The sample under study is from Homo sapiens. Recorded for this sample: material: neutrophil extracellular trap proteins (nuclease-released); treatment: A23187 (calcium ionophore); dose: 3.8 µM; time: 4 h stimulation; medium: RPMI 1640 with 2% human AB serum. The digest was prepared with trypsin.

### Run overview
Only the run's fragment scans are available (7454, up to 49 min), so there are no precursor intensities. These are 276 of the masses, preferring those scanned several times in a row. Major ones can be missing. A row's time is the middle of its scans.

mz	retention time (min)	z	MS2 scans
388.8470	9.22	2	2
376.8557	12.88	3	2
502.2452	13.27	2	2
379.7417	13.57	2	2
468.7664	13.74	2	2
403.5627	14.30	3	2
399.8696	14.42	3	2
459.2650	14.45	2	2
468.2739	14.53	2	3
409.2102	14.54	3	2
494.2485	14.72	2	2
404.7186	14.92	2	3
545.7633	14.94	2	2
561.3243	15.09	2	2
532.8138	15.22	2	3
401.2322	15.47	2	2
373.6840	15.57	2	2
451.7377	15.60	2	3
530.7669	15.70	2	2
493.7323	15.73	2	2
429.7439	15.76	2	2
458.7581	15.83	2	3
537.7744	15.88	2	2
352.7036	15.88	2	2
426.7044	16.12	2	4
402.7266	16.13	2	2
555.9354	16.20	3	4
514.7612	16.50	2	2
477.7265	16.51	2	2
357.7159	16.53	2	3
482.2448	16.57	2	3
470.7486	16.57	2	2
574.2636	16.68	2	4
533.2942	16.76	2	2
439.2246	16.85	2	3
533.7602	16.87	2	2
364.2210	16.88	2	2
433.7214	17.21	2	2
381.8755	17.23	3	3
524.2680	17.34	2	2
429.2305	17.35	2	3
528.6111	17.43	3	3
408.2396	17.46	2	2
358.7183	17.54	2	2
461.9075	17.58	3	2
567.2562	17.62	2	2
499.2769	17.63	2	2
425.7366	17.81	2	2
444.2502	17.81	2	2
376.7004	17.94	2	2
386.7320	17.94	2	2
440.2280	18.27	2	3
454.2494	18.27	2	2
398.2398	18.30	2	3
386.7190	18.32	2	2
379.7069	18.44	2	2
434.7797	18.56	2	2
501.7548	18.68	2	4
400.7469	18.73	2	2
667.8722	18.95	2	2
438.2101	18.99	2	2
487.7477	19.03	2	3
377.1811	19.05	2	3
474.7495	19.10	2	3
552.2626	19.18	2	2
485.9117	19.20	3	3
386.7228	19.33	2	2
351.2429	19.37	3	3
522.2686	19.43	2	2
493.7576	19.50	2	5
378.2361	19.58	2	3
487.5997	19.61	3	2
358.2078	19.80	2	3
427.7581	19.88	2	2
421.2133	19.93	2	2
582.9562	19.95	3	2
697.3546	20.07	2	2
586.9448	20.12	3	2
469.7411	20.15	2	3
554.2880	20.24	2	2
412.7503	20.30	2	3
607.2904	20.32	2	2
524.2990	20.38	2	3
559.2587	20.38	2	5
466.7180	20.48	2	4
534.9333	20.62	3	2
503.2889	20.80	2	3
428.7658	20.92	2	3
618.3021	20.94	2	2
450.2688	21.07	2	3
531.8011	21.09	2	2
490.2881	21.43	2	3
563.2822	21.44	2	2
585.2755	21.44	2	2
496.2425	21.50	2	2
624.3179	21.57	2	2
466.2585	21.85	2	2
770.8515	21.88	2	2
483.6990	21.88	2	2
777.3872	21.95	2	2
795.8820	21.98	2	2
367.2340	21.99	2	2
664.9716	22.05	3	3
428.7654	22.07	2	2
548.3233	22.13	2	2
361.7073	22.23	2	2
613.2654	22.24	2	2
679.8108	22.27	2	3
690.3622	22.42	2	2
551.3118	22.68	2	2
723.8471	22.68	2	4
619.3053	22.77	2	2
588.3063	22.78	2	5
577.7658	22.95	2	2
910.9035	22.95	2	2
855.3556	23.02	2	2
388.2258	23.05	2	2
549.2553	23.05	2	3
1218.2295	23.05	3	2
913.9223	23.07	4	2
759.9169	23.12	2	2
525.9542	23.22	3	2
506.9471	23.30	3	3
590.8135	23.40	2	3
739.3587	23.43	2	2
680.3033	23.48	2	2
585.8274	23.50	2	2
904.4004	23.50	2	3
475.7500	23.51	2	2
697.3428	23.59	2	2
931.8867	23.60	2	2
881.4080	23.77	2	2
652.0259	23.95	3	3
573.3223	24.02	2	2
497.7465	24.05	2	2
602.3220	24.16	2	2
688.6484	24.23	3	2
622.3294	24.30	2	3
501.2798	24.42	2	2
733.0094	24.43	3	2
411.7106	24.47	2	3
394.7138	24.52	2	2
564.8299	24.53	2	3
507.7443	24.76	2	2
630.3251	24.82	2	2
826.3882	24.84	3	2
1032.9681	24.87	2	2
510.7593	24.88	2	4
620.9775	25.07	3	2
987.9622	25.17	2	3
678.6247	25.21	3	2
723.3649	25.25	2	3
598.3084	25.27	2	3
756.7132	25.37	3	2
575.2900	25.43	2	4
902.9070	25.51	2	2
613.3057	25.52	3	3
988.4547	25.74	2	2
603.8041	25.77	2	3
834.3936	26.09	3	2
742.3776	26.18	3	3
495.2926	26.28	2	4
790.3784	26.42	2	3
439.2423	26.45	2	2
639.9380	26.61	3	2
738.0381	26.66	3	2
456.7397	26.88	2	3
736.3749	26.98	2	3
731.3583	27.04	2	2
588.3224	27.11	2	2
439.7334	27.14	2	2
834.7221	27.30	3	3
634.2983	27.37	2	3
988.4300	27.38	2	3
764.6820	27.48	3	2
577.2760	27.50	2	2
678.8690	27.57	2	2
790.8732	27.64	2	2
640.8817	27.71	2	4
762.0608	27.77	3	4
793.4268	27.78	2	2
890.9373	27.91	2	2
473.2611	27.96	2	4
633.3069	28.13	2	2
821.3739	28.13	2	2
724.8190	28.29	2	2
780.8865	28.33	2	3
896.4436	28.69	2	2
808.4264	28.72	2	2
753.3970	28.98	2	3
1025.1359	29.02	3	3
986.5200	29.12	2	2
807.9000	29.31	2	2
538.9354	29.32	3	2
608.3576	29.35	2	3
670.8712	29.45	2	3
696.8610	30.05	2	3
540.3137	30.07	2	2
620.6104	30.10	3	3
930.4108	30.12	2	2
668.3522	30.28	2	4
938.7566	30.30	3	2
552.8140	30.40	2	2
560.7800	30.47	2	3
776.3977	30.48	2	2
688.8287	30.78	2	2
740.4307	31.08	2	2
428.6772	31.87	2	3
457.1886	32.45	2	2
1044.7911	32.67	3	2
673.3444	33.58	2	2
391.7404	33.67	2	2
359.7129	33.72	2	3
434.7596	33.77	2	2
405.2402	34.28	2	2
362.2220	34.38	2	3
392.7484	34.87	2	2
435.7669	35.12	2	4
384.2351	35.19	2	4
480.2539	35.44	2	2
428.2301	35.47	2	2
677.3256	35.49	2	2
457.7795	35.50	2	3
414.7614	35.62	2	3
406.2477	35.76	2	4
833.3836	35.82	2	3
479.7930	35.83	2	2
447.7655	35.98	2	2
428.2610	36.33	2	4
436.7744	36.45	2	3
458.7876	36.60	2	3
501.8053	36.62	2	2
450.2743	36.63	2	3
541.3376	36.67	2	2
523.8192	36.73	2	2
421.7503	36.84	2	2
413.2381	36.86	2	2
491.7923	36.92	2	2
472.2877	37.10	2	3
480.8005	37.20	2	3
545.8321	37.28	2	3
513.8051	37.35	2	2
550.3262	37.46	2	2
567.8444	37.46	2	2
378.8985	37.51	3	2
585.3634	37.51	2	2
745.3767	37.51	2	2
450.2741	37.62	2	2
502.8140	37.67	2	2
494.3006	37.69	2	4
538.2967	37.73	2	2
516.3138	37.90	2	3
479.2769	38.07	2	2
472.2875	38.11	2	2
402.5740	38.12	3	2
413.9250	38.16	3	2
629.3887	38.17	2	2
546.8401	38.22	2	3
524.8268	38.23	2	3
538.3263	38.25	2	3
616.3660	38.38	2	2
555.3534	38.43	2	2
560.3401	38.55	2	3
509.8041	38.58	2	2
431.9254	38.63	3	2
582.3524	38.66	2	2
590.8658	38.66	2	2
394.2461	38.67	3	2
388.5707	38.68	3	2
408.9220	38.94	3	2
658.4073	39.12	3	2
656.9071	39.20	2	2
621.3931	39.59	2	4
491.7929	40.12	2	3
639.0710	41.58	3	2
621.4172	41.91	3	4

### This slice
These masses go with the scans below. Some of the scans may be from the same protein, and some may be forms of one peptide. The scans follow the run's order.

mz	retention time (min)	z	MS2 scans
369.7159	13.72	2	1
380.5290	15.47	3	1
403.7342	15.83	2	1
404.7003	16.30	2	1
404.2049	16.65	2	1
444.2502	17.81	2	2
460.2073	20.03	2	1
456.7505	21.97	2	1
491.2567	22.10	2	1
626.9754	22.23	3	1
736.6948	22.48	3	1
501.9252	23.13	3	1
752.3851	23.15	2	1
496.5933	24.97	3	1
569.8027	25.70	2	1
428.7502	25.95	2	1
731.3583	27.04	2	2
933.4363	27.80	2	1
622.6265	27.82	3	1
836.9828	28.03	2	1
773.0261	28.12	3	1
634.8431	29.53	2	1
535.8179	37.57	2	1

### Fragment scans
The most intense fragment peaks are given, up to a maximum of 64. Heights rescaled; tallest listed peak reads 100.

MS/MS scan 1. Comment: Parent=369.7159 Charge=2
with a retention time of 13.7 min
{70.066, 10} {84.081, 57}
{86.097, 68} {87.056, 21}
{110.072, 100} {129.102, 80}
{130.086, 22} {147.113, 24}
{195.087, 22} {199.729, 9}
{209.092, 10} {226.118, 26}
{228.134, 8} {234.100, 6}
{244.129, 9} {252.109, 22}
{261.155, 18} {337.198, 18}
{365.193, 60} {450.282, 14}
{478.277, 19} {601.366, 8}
Fragment assignments: 147.11 y1; 261.16 y2; 601.37 y6; 195.09 b2; 252.11 b3; 365.19 b4; 478.28 b5; 129.10 y1-H2O; 130.09 y1-NH3; 244.13 y2-NH3; 234.10 b3-H2O; 337.20 a4; 450.28 a5; 228.13 internal-IN; 84.08 immonium K-NH3; 86.10 immonium L/I; 87.06 immonium N; 110.07 immonium H
Suggested sequence: HGGLINK 0.99
From: Profilin-1 (PFN1, P07737) (or a close relative)

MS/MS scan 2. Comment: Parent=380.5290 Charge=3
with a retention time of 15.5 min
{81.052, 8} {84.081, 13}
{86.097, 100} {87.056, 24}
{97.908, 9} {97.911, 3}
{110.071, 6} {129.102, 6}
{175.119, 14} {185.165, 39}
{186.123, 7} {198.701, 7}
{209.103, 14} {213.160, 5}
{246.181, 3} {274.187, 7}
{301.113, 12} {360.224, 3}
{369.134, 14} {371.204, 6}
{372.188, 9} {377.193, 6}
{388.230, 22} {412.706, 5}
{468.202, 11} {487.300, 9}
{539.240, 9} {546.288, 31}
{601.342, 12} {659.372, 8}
Fragment assignments: 175.12 y1; 274.19 y2; 388.23 y3; 487.30 y4; 601.34 y5; 209.10 b2; 369.13 b3; 468.20 b4; 539.24 b5; 371.20 y3-NH3; 87.06 immonium N; 110.07 immonium H
Suggested sequence: AHC[Carbamidomethyl]VANVNVR 0.99
From: Neutrophil elastase (ELANE, P08246)

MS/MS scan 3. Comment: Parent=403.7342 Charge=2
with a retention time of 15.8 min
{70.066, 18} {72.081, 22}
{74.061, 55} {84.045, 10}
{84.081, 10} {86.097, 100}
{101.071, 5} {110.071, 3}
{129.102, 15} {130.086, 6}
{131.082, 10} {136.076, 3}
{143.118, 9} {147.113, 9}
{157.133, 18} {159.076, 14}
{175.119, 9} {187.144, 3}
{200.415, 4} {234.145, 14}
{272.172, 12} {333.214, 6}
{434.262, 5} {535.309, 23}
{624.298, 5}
Fragment assignments: 147.11 y1; 234.15 y2; 333.21 y3; 434.26 y4; 535.31 y5; 159.08 b2; 129.10 y1-H2O; 130.09 y1-NH3; 74.06 a1; 131.08 a2; 72.08 immonium V; 84.08 immonium K-NH3; 86.10 immonium L/I
Suggested sequence: TGITTVSK 0.99
From: Myeloperoxidase (MPO, P05164)

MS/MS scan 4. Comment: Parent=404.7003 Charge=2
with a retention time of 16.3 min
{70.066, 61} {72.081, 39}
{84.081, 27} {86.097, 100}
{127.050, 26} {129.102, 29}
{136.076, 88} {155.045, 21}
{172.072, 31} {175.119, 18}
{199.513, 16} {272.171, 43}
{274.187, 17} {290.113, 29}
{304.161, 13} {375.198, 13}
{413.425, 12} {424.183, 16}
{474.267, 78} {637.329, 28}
Fragment assignments: 274.19 y2; 474.27 y4; 637.33 y5; 172.07 b2; 155.05 b2-NH3; 72.08 immonium V; 136.08 immonium Y
Suggested sequence: GNYAERV 0.95
From: Histone H2A type 2-B (H2AC21, Q8IUE6) (or a close relative)

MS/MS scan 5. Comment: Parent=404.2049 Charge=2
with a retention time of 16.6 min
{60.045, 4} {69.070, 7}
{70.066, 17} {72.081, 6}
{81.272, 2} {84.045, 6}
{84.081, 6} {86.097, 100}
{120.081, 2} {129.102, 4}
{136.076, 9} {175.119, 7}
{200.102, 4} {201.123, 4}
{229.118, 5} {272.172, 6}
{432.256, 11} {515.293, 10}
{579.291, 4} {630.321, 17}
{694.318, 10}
Fragment assignments: 175.12 y1; 432.26 y4; 579.29 y5; 694.32 y6; 229.12 b2; 515.29 y5-CH4SO; 630.32 y6-CH4SO; 201.12 a2; 60.05 immonium S; 86.10 immonium L/I
Suggested sequence: IDM[Oxidation]SGLR 0.99
From: Plastin-2 (LCP1, P13796)

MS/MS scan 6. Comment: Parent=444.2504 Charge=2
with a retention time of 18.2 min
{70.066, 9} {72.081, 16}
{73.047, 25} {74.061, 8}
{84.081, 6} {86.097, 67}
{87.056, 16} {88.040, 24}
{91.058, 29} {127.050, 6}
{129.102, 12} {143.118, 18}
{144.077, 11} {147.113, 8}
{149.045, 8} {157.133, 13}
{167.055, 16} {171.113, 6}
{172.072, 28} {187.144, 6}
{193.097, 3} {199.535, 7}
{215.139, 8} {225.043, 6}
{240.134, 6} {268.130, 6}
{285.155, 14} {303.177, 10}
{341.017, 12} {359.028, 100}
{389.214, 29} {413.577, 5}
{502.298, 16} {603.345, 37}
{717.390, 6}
Fragment assignments: 147.11 y1; 389.21 y4; 502.30 y5; 603.35 y6; 172.07 b2; 285.16 b3; 129.10 y1-H2O; 268.13 b3-NH3; 87.06 a1; 144.08 a2; 74.06 immonium T; 84.08 immonium K-NH3; 86.10 immonium L/I
Suggested sequence: NGLTLGGQK 0.99
From: Profilin-1 (PFN1, P07737)

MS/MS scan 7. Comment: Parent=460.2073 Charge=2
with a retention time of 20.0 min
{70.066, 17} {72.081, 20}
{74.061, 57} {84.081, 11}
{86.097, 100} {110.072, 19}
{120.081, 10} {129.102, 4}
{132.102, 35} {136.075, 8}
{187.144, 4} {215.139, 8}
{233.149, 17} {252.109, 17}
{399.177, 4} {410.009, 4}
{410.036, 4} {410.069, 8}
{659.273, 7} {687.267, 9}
Fragment assignments: 132.10 y1; 233.15 y2; 252.11 b3; 399.18 b4; 687.27 b7; 215.14 y2-H2O; 659.27 a7; 74.06 immonium T; 86.10 immonium L/I; 110.07 immonium H; 120.08 immonium F
Suggested sequence: GGHFC[Carbamidomethyl]GATL 0.99
From: Neutrophil elastase (ELANE, P08246)

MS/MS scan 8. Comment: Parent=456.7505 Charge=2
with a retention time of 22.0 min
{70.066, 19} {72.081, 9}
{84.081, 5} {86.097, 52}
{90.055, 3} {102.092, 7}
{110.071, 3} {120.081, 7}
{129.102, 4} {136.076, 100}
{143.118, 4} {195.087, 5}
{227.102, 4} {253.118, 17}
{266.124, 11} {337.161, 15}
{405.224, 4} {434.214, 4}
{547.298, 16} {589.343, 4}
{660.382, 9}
Fragment assignments: 90.06 y1; 253.12 y2; 195.09 b2; 266.12 b3; 337.16 b4; 434.21 b5; 547.30 b6; 660.38 b7; 70.07 immonium P; 86.10 immonium L/I; 110.07 immonium H; 136.08 immonium Y
Suggested sequence: GHAAPILYA 0.99
From: Transketolase (TKT, P29401) (or a close relative)

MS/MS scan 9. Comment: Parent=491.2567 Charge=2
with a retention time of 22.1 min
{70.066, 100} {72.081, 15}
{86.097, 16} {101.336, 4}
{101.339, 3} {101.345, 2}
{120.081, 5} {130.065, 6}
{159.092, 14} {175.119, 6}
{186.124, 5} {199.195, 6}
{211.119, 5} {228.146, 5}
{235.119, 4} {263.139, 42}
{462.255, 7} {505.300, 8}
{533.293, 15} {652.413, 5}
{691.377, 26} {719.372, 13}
Fragment assignments: 263.14 y2; 228.15 b2; 462.26 b4; 533.29 b5; 719.37 b6; 211.12 b2-NH3; 505.30 a5; 691.38 a6; 235.12 internal-PH; 70.07 immonium P; 120.08 immonium F; 159.09 immonium W
Suggested sequence: ARPHAWPF 0.98
From: Neutrophil elastase (ELANE, P08246)

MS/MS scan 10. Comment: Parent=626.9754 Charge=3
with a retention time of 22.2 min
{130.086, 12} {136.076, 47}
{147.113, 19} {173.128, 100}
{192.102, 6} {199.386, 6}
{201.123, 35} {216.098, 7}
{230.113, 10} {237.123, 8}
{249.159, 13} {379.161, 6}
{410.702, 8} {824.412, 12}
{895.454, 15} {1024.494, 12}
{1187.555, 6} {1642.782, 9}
Fragment assignments: 147.11 y1; 824.41 y7; 895.45 y8; 1024.49 y9; 1187.56 y10; 201.12 b2; 130.09 y1-NH3; 173.13 a2; 216.10 internal-TN; 379.16 internal-YTN; 136.08 immonium Y
Suggested sequence: SLIYTNYEAGKDDYVK 0.90
From: Glutathione S-transferase P (GSTP1, P09211)

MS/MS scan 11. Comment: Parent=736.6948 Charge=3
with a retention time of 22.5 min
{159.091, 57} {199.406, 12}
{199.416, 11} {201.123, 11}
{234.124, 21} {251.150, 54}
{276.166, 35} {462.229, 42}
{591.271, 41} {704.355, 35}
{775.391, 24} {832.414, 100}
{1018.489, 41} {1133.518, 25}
Fragment assignments: 276.17 y2; 462.23 y4; 591.27 y5; 704.36 y6; 775.39 y7; 832.41 y8; 1018.49 y9; 1133.52 y10; 251.15 b2; 159.09 immonium W
Suggested sequence: LHKPENQDIDWGALEGETR 0.99
From: Plastin-2 (LCP1, P13796)

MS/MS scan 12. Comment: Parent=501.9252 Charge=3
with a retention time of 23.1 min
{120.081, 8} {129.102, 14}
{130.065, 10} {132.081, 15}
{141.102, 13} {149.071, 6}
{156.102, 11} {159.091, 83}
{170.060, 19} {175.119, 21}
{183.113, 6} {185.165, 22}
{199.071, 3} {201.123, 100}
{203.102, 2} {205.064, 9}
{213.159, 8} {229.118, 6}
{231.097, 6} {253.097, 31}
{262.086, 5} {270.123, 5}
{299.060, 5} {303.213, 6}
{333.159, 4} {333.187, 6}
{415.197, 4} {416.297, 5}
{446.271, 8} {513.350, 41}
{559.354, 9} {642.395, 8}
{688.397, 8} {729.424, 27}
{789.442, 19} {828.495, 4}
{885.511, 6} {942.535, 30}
Fragment assignments: 175.12 y1; 303.21 y2; 416.30 y3; 513.35 y4; 642.40 y5; 729.42 y6; 828.50 y7; 885.51 y8; 942.54 y9; 229.12 b2; 415.20 b3; 201.12 a2; 205.06 internal-M[Oxidation]G; 262.09 internal-M[Oxidation]GG; 159.09 immonium W
Suggested sequence: DIWM[Oxidation]GGVSEPLKR 0.99
From: Myeloperoxidase (MPO, P05164)

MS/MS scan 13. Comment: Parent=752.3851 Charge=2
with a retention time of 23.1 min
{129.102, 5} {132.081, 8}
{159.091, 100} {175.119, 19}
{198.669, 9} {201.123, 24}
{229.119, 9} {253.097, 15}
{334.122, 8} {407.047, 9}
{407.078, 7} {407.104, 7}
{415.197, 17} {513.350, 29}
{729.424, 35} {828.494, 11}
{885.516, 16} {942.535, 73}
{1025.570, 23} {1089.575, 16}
Same neutral mass as scan 12, at another charge and at about the same time. The peaks in common include scan 12's b2, b3, y1, y4, y6, y7, y8 and y9.
Fragment assignments: 175.12 y1; 513.35 y4; 729.42 y6; 828.49 y7; 885.52 y8; 942.54 y9; 1089.58 y10; 229.12 b2; 415.20 b3; 1025.57 y10-CH4SO; 201.12 a2; 334.12 internal-WM[Oxidation]; 159.09 immonium W
Suggested sequence: DIWM[Oxidation]GGVSEPLKR 0.99
From: Myeloperoxidase (MPO, P05164)

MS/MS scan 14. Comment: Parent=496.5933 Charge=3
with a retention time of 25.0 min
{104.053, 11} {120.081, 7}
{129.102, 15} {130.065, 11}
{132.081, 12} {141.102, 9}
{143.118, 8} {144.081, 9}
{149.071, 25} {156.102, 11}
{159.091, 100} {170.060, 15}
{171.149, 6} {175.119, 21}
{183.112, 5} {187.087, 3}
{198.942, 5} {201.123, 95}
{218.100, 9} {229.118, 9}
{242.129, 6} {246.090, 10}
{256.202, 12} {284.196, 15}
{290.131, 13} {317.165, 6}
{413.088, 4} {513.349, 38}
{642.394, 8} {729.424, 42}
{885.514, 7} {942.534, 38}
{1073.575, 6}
Compared with scan 12, the neutral mass is about 16.00 Da lighter. Shared peaks include that scan's b2, y1, y4, y5, y6, y8 and y9.
Fragment assignments: 175.12 y1; 513.35 y4; 642.39 y5; 729.42 y6; 885.51 y8; 942.53 y9; 1073.58 y10; 229.12 b2; 201.12 a2; 246.09 internal-MGG; 104.05 immonium M; 159.09 immonium W
Suggested sequence: DIWMGGVSEPLKR 0.99
From: Myeloperoxidase (MPO, P05164)

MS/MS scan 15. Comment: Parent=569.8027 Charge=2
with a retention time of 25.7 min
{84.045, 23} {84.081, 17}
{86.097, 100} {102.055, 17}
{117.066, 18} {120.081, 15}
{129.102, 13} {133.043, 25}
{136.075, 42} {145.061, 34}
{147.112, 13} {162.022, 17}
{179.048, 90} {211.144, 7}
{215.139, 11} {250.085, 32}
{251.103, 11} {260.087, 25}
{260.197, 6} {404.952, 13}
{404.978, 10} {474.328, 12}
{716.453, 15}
Fragment assignments: 147.11 y1; 260.20 y2; 474.33 y4; 716.45 y6; 145.06 b2; 260.09 b3; 129.10 y1-H2O; 117.07 a2; 215.14 internal-IT; 84.05 immonium E-H2O; 84.08 immonium K-NH3; 86.10 immonium L/I; 102.06 immonium E; 136.08 immonium Y
Suggested sequence: SGDYEITLLK 0.99
From: Annexin A3 (ANXA3, P12429)

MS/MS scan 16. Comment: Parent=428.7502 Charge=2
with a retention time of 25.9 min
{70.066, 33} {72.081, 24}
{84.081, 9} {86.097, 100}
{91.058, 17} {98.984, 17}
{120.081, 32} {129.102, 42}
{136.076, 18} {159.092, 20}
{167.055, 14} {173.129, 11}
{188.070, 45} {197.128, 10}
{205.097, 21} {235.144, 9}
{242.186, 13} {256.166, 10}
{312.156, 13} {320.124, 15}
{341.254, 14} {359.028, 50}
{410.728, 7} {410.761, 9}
Fragment assignments: 205.10 y1; 320.12 y2; 242.19 b2; 341.25 b3; 197.13 internal-VP; 312.16 internal-PVD; 70.07 immonium P; 72.08 immonium V; 84.08 immonium K-NH3; 86.10 immonium L/I; 159.09 immonium W
Suggested sequence: IKVPVDW 0.55 / none of these 0.45
From: Plastin-2 (LCP1, P13796) (or a close relative), if the peptide is right

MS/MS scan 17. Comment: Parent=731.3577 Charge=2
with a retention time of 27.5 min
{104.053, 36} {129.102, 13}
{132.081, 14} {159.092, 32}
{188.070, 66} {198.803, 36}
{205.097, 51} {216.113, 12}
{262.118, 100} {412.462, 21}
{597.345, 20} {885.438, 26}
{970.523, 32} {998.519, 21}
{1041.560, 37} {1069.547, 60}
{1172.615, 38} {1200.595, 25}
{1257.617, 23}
Fragment assignments: 205.10 y1; 262.12 y2; 597.35 b6; 885.44 b8; 998.52 b9; 1069.55 b10; 1200.60 b11; 1257.62 b12; 970.52 a9; 1041.56 a10; 104.05 immonium M; 159.09 immonium W
Suggested sequence: RLGNGVQC[Carbamidomethyl]LAMGW 0.99
From: Neutrophil elastase (ELANE, P08246)

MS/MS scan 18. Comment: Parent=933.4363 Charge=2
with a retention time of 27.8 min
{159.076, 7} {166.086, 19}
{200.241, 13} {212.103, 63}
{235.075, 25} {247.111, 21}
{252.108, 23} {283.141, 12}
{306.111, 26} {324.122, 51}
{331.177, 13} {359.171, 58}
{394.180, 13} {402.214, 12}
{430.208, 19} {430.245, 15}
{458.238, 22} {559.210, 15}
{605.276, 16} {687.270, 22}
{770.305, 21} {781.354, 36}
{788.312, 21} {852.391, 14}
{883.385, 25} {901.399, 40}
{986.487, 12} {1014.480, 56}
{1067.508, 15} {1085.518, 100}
Fragment assignments: 324.12 y3; 781.35 y7; 852.39 y8; 252.11 b3; 559.21 b5; 687.27 b7; 788.31 b8; 901.40 b9; 1014.48 b10; 1085.52 b11; 159.08 y2-H2O; 306.11 y3-H2O; 770.31 b8-H2O; 883.39 b9-H2O; 1067.51 b11-H2O; 986.49 a10; 212.10 internal-PN; 235.08 internal-M[Oxidation]S; 247.11 internal-VM[Oxidation]; 283.14 internal-APN; 359.17 internal-PNF; 394.18 internal-FVM[Oxidation]; 430.21 internal-APNF; 458.24 internal-PNFV; 605.28 internal-PNFVM[Oxidation]
Suggested sequence: GGHFC[Carbamidomethyl]GATLIAPNFVM[Oxidation]SA 0.90
From: Neutrophil elastase (ELANE, P08246)

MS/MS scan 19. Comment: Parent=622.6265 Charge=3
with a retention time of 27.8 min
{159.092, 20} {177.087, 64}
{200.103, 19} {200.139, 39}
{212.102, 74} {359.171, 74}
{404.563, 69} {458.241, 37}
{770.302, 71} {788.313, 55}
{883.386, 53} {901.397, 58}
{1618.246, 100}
Fragment assignments: 177.09 y2; 788.31 b8; 901.40 b9; 770.30 b8-H2O; 883.39 b9-H2O; 212.10 internal-PN; 359.17 internal-PNF; 458.24 internal-PNFV
Suggested sequence: GGHFC[Carbamidomethyl]GATLIAPNFVM[Oxidation]SA 0.55 / none of these 0.45
From: Neutrophil elastase (ELANE, P08246), if the peptide is right

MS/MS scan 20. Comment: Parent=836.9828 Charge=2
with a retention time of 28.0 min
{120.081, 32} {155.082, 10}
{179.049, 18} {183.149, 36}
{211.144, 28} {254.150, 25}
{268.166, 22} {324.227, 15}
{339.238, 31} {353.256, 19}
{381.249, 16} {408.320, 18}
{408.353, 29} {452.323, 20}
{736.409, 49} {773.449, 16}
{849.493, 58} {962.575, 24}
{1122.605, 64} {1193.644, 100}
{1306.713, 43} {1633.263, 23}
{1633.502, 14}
Fragment assignments: 736.41 y6; 849.49 y7; 962.58 y8; 1122.61 y9; 1193.64 y10; 254.15 b3; 155.08 internal-GP; 183.15 internal-PL-CO; 211.14 internal-PL; 268.17 internal-GPL; 324.23 internal-PLL; 381.25 internal-GPLL; 120.08 immonium F
Suggested sequence: VGPLLAC[Carbamidomethyl]IIGTQFRK 0.99
From: Myeloperoxidase (MPO, P05164)

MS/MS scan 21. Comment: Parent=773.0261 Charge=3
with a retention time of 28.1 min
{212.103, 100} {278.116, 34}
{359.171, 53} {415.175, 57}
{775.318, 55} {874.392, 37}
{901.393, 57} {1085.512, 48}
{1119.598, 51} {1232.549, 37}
Compared with scan 18, this peptide measures about 451.20 Da heavier. Shared peaks include scan 18's b9 and b11. Shifted by that mass: that scan's y3 to 775.32 (y7 here), y7 to 1232.55 (y11 here).
Fragment assignments: 278.12 y2; 415.18 y3; 775.32 y7; 874.39 y8; 1232.55 y11; 901.39 b9; 1085.51 b11; 212.10 internal-PN; 359.17 internal-PNF
Suggested sequence: GGHFC[Carbamidomethyl]GATLIAPNFVMSAAHC[Carbamidomethyl]V 0.90
From: Neutrophil elastase (ELANE, P08246)

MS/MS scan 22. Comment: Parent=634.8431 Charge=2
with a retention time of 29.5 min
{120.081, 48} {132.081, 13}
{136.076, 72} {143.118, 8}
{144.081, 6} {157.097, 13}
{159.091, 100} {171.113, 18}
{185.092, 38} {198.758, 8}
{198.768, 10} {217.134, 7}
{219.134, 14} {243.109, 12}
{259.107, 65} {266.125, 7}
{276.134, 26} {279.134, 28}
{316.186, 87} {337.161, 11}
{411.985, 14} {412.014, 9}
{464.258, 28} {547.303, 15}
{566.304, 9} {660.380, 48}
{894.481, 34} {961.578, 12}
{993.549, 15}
Relative to scan 8, the neutral mass is about 356.19 Da heavier. The peaks in common include scan 8's b3, b4, b6 and b7.
Fragment assignments: 276.13 y2; 266.13 b3; 337.16 b4; 547.30 b6; 660.38 b7; 894.48 b9; 993.55 b10; 143.12 internal-AV-CO; 171.11 internal-AV; 136.08 immonium Y; 159.09 immonium W
Suggested sequence: GHAAPILYAVWA 0.99
From: Transketolase (TKT, P29401)

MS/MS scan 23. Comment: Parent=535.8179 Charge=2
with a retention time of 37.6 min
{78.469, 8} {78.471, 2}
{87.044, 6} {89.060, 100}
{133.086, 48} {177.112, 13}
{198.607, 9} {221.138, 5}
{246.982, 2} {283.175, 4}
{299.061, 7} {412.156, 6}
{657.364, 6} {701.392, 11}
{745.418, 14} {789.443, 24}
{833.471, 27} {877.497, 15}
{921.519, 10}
Fragment assignments: no ion series assigned
Suggested sequence: no peptide assigned

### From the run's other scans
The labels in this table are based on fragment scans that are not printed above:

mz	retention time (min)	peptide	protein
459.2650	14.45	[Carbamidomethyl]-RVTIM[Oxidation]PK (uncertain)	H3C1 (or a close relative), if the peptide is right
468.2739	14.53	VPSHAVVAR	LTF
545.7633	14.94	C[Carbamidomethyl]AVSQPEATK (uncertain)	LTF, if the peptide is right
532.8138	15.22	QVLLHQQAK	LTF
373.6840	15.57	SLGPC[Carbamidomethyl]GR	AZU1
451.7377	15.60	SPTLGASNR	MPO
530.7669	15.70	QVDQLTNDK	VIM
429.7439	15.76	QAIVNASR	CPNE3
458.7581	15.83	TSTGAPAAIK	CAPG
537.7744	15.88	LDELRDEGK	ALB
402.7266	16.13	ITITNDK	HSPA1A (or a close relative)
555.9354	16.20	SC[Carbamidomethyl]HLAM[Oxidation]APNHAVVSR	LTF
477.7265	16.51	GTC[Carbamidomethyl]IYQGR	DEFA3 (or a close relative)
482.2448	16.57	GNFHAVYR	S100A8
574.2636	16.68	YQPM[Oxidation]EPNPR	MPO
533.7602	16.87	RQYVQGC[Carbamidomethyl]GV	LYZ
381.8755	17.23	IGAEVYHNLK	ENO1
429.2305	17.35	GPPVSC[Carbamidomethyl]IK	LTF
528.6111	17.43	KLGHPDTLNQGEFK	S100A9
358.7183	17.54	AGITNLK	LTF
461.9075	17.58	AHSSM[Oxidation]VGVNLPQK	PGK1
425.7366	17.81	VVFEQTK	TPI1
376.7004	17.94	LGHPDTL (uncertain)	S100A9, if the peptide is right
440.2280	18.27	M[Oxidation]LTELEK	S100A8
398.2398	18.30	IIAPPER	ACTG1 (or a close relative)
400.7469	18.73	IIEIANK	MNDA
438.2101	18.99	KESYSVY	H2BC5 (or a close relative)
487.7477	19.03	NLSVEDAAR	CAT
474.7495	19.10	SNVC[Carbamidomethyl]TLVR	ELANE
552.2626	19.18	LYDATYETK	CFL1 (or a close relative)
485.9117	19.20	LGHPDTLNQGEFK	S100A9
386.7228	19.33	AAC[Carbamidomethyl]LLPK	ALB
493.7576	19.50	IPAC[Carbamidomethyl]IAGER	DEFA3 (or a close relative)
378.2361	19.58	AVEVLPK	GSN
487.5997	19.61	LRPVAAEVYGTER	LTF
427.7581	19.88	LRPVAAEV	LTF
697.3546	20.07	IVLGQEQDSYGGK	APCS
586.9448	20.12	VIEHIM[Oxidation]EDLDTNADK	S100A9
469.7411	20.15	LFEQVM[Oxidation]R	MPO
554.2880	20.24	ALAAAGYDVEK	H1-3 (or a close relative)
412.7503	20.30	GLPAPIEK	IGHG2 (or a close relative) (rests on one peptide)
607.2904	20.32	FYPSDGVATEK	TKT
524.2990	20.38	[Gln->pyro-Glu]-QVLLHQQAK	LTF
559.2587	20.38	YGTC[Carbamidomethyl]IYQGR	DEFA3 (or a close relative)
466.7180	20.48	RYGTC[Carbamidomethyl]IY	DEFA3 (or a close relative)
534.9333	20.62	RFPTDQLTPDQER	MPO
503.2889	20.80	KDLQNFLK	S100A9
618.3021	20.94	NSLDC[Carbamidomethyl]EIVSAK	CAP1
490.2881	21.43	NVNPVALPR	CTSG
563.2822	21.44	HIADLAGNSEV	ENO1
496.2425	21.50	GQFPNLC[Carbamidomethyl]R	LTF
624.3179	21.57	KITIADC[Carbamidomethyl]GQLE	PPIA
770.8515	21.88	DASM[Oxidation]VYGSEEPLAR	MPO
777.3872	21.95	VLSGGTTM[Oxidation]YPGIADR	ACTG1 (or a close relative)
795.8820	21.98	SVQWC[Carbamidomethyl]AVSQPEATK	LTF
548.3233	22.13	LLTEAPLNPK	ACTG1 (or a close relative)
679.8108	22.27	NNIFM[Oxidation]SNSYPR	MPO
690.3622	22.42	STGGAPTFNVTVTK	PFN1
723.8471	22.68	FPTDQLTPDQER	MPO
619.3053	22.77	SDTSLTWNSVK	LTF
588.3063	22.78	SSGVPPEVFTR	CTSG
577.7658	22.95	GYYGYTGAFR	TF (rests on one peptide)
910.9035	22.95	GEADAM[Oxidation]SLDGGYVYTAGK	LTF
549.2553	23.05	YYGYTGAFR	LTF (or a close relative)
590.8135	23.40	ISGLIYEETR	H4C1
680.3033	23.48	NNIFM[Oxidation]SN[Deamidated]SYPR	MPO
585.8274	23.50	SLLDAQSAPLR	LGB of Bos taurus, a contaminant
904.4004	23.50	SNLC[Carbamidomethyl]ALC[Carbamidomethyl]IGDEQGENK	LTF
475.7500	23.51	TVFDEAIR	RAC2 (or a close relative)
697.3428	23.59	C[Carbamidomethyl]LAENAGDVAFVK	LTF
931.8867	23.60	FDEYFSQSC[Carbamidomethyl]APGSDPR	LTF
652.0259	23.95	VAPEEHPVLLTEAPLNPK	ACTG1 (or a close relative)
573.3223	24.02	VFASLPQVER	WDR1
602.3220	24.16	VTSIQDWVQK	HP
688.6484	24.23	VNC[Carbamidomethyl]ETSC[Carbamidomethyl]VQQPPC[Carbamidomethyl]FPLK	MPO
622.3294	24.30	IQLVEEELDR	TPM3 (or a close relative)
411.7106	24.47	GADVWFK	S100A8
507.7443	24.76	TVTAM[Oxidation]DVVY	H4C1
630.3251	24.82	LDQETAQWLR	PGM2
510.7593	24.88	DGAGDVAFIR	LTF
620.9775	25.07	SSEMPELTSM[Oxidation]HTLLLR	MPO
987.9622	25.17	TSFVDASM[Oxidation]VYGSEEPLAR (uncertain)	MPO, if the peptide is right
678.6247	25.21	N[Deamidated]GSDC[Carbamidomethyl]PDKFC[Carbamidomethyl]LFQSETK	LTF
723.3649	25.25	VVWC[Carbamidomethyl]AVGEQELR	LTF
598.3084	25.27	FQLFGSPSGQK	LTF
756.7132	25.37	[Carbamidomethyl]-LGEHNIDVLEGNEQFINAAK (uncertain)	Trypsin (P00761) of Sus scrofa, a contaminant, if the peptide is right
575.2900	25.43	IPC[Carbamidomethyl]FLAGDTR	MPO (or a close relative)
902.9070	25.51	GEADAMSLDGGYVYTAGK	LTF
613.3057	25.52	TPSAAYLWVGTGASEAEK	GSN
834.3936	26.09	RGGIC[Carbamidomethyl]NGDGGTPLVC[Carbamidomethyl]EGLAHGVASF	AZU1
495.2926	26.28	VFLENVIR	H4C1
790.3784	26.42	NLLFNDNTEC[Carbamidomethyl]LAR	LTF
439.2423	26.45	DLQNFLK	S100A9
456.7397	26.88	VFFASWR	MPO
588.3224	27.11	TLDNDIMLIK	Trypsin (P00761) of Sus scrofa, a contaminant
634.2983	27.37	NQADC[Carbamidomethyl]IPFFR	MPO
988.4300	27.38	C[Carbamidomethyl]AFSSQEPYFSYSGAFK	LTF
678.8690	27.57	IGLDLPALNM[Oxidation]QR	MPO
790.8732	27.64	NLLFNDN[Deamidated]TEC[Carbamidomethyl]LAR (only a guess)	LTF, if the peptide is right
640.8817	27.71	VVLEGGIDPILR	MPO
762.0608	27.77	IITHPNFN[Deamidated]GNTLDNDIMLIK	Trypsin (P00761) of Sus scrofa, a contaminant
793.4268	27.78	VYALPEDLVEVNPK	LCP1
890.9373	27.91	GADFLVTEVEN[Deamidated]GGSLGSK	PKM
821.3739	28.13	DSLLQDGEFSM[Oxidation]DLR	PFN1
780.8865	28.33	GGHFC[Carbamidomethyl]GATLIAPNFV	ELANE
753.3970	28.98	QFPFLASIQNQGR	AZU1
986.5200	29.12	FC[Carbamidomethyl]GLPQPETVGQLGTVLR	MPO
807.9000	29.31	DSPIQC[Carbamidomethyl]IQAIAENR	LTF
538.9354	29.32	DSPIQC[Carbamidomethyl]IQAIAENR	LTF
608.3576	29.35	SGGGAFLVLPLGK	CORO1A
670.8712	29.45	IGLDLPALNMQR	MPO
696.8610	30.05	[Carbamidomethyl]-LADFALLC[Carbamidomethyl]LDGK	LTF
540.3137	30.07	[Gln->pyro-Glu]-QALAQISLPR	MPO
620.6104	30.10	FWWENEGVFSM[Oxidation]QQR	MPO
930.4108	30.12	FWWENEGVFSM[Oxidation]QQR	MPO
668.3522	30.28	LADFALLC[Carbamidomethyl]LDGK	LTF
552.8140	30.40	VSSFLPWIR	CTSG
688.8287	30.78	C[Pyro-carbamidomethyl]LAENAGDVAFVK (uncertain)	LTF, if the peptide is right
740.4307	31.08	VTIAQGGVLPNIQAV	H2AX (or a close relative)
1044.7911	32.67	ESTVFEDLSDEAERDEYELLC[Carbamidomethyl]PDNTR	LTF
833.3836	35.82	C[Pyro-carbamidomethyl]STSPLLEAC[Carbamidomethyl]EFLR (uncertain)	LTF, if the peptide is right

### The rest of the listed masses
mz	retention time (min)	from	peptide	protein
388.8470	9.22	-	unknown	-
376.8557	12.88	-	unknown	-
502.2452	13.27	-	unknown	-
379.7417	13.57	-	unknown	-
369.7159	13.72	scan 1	HGGLINK	PFN1 (or a close relative)
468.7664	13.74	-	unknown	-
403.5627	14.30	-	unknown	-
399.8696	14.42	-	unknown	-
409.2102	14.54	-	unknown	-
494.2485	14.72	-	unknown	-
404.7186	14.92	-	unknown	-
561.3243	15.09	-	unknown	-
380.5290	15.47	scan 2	AHC[Carbamidomethyl]VANVNVR	ELANE
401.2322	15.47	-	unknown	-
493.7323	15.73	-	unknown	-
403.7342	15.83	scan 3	TGITTVSK	MPO
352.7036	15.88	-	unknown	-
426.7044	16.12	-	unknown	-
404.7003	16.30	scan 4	GNYAERV	H2AC21 (or a close relative)
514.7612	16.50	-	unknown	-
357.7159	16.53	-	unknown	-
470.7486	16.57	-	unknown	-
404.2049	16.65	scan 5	IDM[Oxidation]SGLR	LCP1
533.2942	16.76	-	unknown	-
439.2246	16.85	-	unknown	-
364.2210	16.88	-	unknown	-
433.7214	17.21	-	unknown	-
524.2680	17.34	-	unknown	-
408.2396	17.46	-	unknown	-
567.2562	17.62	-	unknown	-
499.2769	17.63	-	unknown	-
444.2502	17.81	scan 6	NGLTLGGQK	PFN1
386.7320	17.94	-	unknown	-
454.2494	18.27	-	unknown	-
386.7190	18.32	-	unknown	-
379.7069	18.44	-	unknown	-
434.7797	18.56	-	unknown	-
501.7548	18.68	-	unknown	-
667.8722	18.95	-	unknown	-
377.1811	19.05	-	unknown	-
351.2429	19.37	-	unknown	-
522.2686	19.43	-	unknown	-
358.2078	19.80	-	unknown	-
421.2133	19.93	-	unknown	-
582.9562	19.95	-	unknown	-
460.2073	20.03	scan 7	GGHFC[Carbamidomethyl]GATL	ELANE
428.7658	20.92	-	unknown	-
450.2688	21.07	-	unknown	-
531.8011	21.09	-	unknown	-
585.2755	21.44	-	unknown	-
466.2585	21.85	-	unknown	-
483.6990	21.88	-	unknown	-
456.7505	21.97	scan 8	GHAAPILYA	TKT (or a close relative)
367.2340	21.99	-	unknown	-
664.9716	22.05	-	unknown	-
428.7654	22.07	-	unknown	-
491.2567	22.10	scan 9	ARPHAWPF	ELANE
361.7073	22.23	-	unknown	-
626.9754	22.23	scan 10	SLIYTNYEAGKDDYVK	GSTP1
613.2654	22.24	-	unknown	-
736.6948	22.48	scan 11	LHKPENQDIDWGALEGETR	LCP1
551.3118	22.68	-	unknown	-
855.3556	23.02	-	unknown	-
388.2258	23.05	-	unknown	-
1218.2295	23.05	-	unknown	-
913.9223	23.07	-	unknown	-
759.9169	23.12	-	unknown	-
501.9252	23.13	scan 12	DIWM[Oxidation]GGVSEPLKR	MPO
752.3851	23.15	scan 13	DIWM[Oxidation]GGVSEPLKR	MPO
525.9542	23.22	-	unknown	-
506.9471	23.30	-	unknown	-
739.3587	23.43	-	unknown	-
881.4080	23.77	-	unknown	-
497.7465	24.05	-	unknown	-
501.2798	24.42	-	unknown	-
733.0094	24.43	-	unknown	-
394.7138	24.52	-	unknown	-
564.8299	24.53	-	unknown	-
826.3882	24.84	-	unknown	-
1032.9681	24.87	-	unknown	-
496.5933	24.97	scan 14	DIWMGGVSEPLKR	MPO
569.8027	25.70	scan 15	SGDYEITLLK	ANXA3
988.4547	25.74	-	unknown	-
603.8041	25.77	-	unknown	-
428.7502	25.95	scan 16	IKVPVDW (uncertain)	LCP1 (or a close relative), if the peptide is right
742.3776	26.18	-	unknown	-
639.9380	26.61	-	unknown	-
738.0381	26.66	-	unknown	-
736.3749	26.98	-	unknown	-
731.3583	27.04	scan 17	RLGNGVQC[Carbamidomethyl]LAMGW	ELANE
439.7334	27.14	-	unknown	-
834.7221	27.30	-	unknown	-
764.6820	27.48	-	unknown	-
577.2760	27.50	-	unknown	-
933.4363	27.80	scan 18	GGHFC[Carbamidomethyl]GATLIAPNFVM[Oxidation]SA	ELANE
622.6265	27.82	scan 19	GGHFC[Carbamidomethyl]GATLIAPNFVM[Oxidation]SA (uncertain)	ELANE, if the peptide is right
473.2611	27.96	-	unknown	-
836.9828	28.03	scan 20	VGPLLAC[Carbamidomethyl]IIGTQFRK	MPO
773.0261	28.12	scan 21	GGHFC[Carbamidomethyl]GATLIAPNFVMSAAHC[Carbamidomethyl]V	ELANE
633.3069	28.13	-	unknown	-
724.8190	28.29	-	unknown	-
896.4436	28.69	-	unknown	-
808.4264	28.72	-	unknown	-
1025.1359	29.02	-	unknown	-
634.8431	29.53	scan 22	GHAAPILYAVWA	TKT
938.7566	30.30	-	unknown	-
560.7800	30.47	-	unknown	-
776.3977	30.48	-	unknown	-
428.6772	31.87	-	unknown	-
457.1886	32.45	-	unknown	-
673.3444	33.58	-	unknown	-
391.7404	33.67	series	likely an ethoxylated polymer, in a series with steps of C2H4O	-
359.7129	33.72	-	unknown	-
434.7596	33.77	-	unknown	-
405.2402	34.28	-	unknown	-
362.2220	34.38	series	likely an ethoxylated polymer, in a series with steps of C2H4O	-
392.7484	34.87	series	likely an ethoxylated polymer, in a series with steps of C2H4O	-
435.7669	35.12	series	likely an ethoxylated polymer, in a series with steps of C2H4O	-
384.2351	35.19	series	likely an ethoxylated polymer, in a series with steps of C2H4O	-
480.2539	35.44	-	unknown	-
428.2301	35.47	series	likely an ethoxylated polymer, in a series with steps of C2H4O	-
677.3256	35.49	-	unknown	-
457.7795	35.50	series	likely an ethoxylated polymer, in a series with steps of C2H4O	-
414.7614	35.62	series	likely an ethoxylated polymer, in a series with steps of C2H4O	-
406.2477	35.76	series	likely an ethoxylated polymer, in a series with steps of C2H4O	-
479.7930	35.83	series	likely an ethoxylated polymer, in a series with steps of C2H4O	-
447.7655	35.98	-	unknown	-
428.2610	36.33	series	likely an ethoxylated polymer, in a series with steps of C2H4O	-
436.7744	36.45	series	likely an ethoxylated polymer, in a series with steps of C2H4O	-
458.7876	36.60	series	likely an ethoxylated polymer, in a series with steps of C2H4O	-
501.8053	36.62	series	likely an ethoxylated polymer, in a series with steps of C2H4O	-
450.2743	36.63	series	likely an ethoxylated polymer, in a series with steps of C2H4O	-
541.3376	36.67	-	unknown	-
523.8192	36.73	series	likely an ethoxylated polymer, in a series with steps of C2H4O	-
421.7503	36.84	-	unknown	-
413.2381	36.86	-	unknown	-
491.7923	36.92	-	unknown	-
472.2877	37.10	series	likely an ethoxylated polymer, in a series with steps of C2H4O	-
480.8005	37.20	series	likely an ethoxylated polymer, in a series with steps of C2H4O	-
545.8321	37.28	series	likely an ethoxylated polymer, in a series with steps of C2H4O	-
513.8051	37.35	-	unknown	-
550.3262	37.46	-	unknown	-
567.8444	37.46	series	likely an ethoxylated polymer, in a series with steps of C2H4O	-
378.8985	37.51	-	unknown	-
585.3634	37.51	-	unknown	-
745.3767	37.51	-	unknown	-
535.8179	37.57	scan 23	unknown	-
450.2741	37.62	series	likely an ethoxylated polymer, in a series with steps of C2H4O	-
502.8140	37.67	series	likely an ethoxylated polymer, in a series with steps of C2H4O	-
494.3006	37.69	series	likely an ethoxylated polymer, in a series with steps of C2H4O	-
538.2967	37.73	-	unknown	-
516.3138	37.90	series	likely an ethoxylated polymer, in a series with steps of C2H4O	-
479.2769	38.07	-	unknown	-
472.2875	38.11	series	likely an ethoxylated polymer, in a series with steps of C2H4O	-
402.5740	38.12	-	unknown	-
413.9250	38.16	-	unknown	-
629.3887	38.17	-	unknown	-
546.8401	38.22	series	likely an ethoxylated polymer, in a series with steps of C2H4O	-
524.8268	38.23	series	likely an ethoxylated polymer, in a series with steps of C2H4O	-
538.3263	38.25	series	likely an ethoxylated polymer, in a series with steps of C2H4O	-
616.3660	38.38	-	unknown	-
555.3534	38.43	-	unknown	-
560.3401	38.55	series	likely an ethoxylated polymer, in a series with steps of C2H4O	-
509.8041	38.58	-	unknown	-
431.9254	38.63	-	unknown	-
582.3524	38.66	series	likely an ethoxylated polymer, in a series with steps of C2H4O	-
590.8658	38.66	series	likely an ethoxylated polymer, in a series with steps of C2H4O	-
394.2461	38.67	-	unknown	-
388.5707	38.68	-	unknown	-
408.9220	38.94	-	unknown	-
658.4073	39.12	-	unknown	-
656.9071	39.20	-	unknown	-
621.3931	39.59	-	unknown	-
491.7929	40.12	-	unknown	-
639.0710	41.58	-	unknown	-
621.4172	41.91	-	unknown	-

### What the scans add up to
- Scans 1 and 6: 2 peptides of Profilin-1 (PFN1, P07737). These scans cover residues 62-70 and 120-126 of its 140 residues. 1 of the peptides could also come from a close relative.
- Scans 2, 7, 9, 17, 18 and 21: 6 peptides of Neutrophil elastase (ELANE, P08246). These scans cover residues 36-43, 51-78 and 144-156 of its 267 residues. Scan 19 may belong here too.
- Scans 3, 12, 13, 14 and 20: 3 peptides of Myeloperoxidase (MPO, P05164). These scans cover residues 641-653, 657-671 and 707-714 of its 745 residues.
- Scans 5 and 11: 2 peptides of Plastin-2 (LCP1, P13796). These scans cover residues 320-326 and 377-395 of its 627 residues. Scan 16 may belong here too.
- Scans 8 and 22: 2 peptides of Transketolase (TKT, P29401). These scans cover residues 76-87 of its 623 residues. 1 of the peptides could also come from a close relative.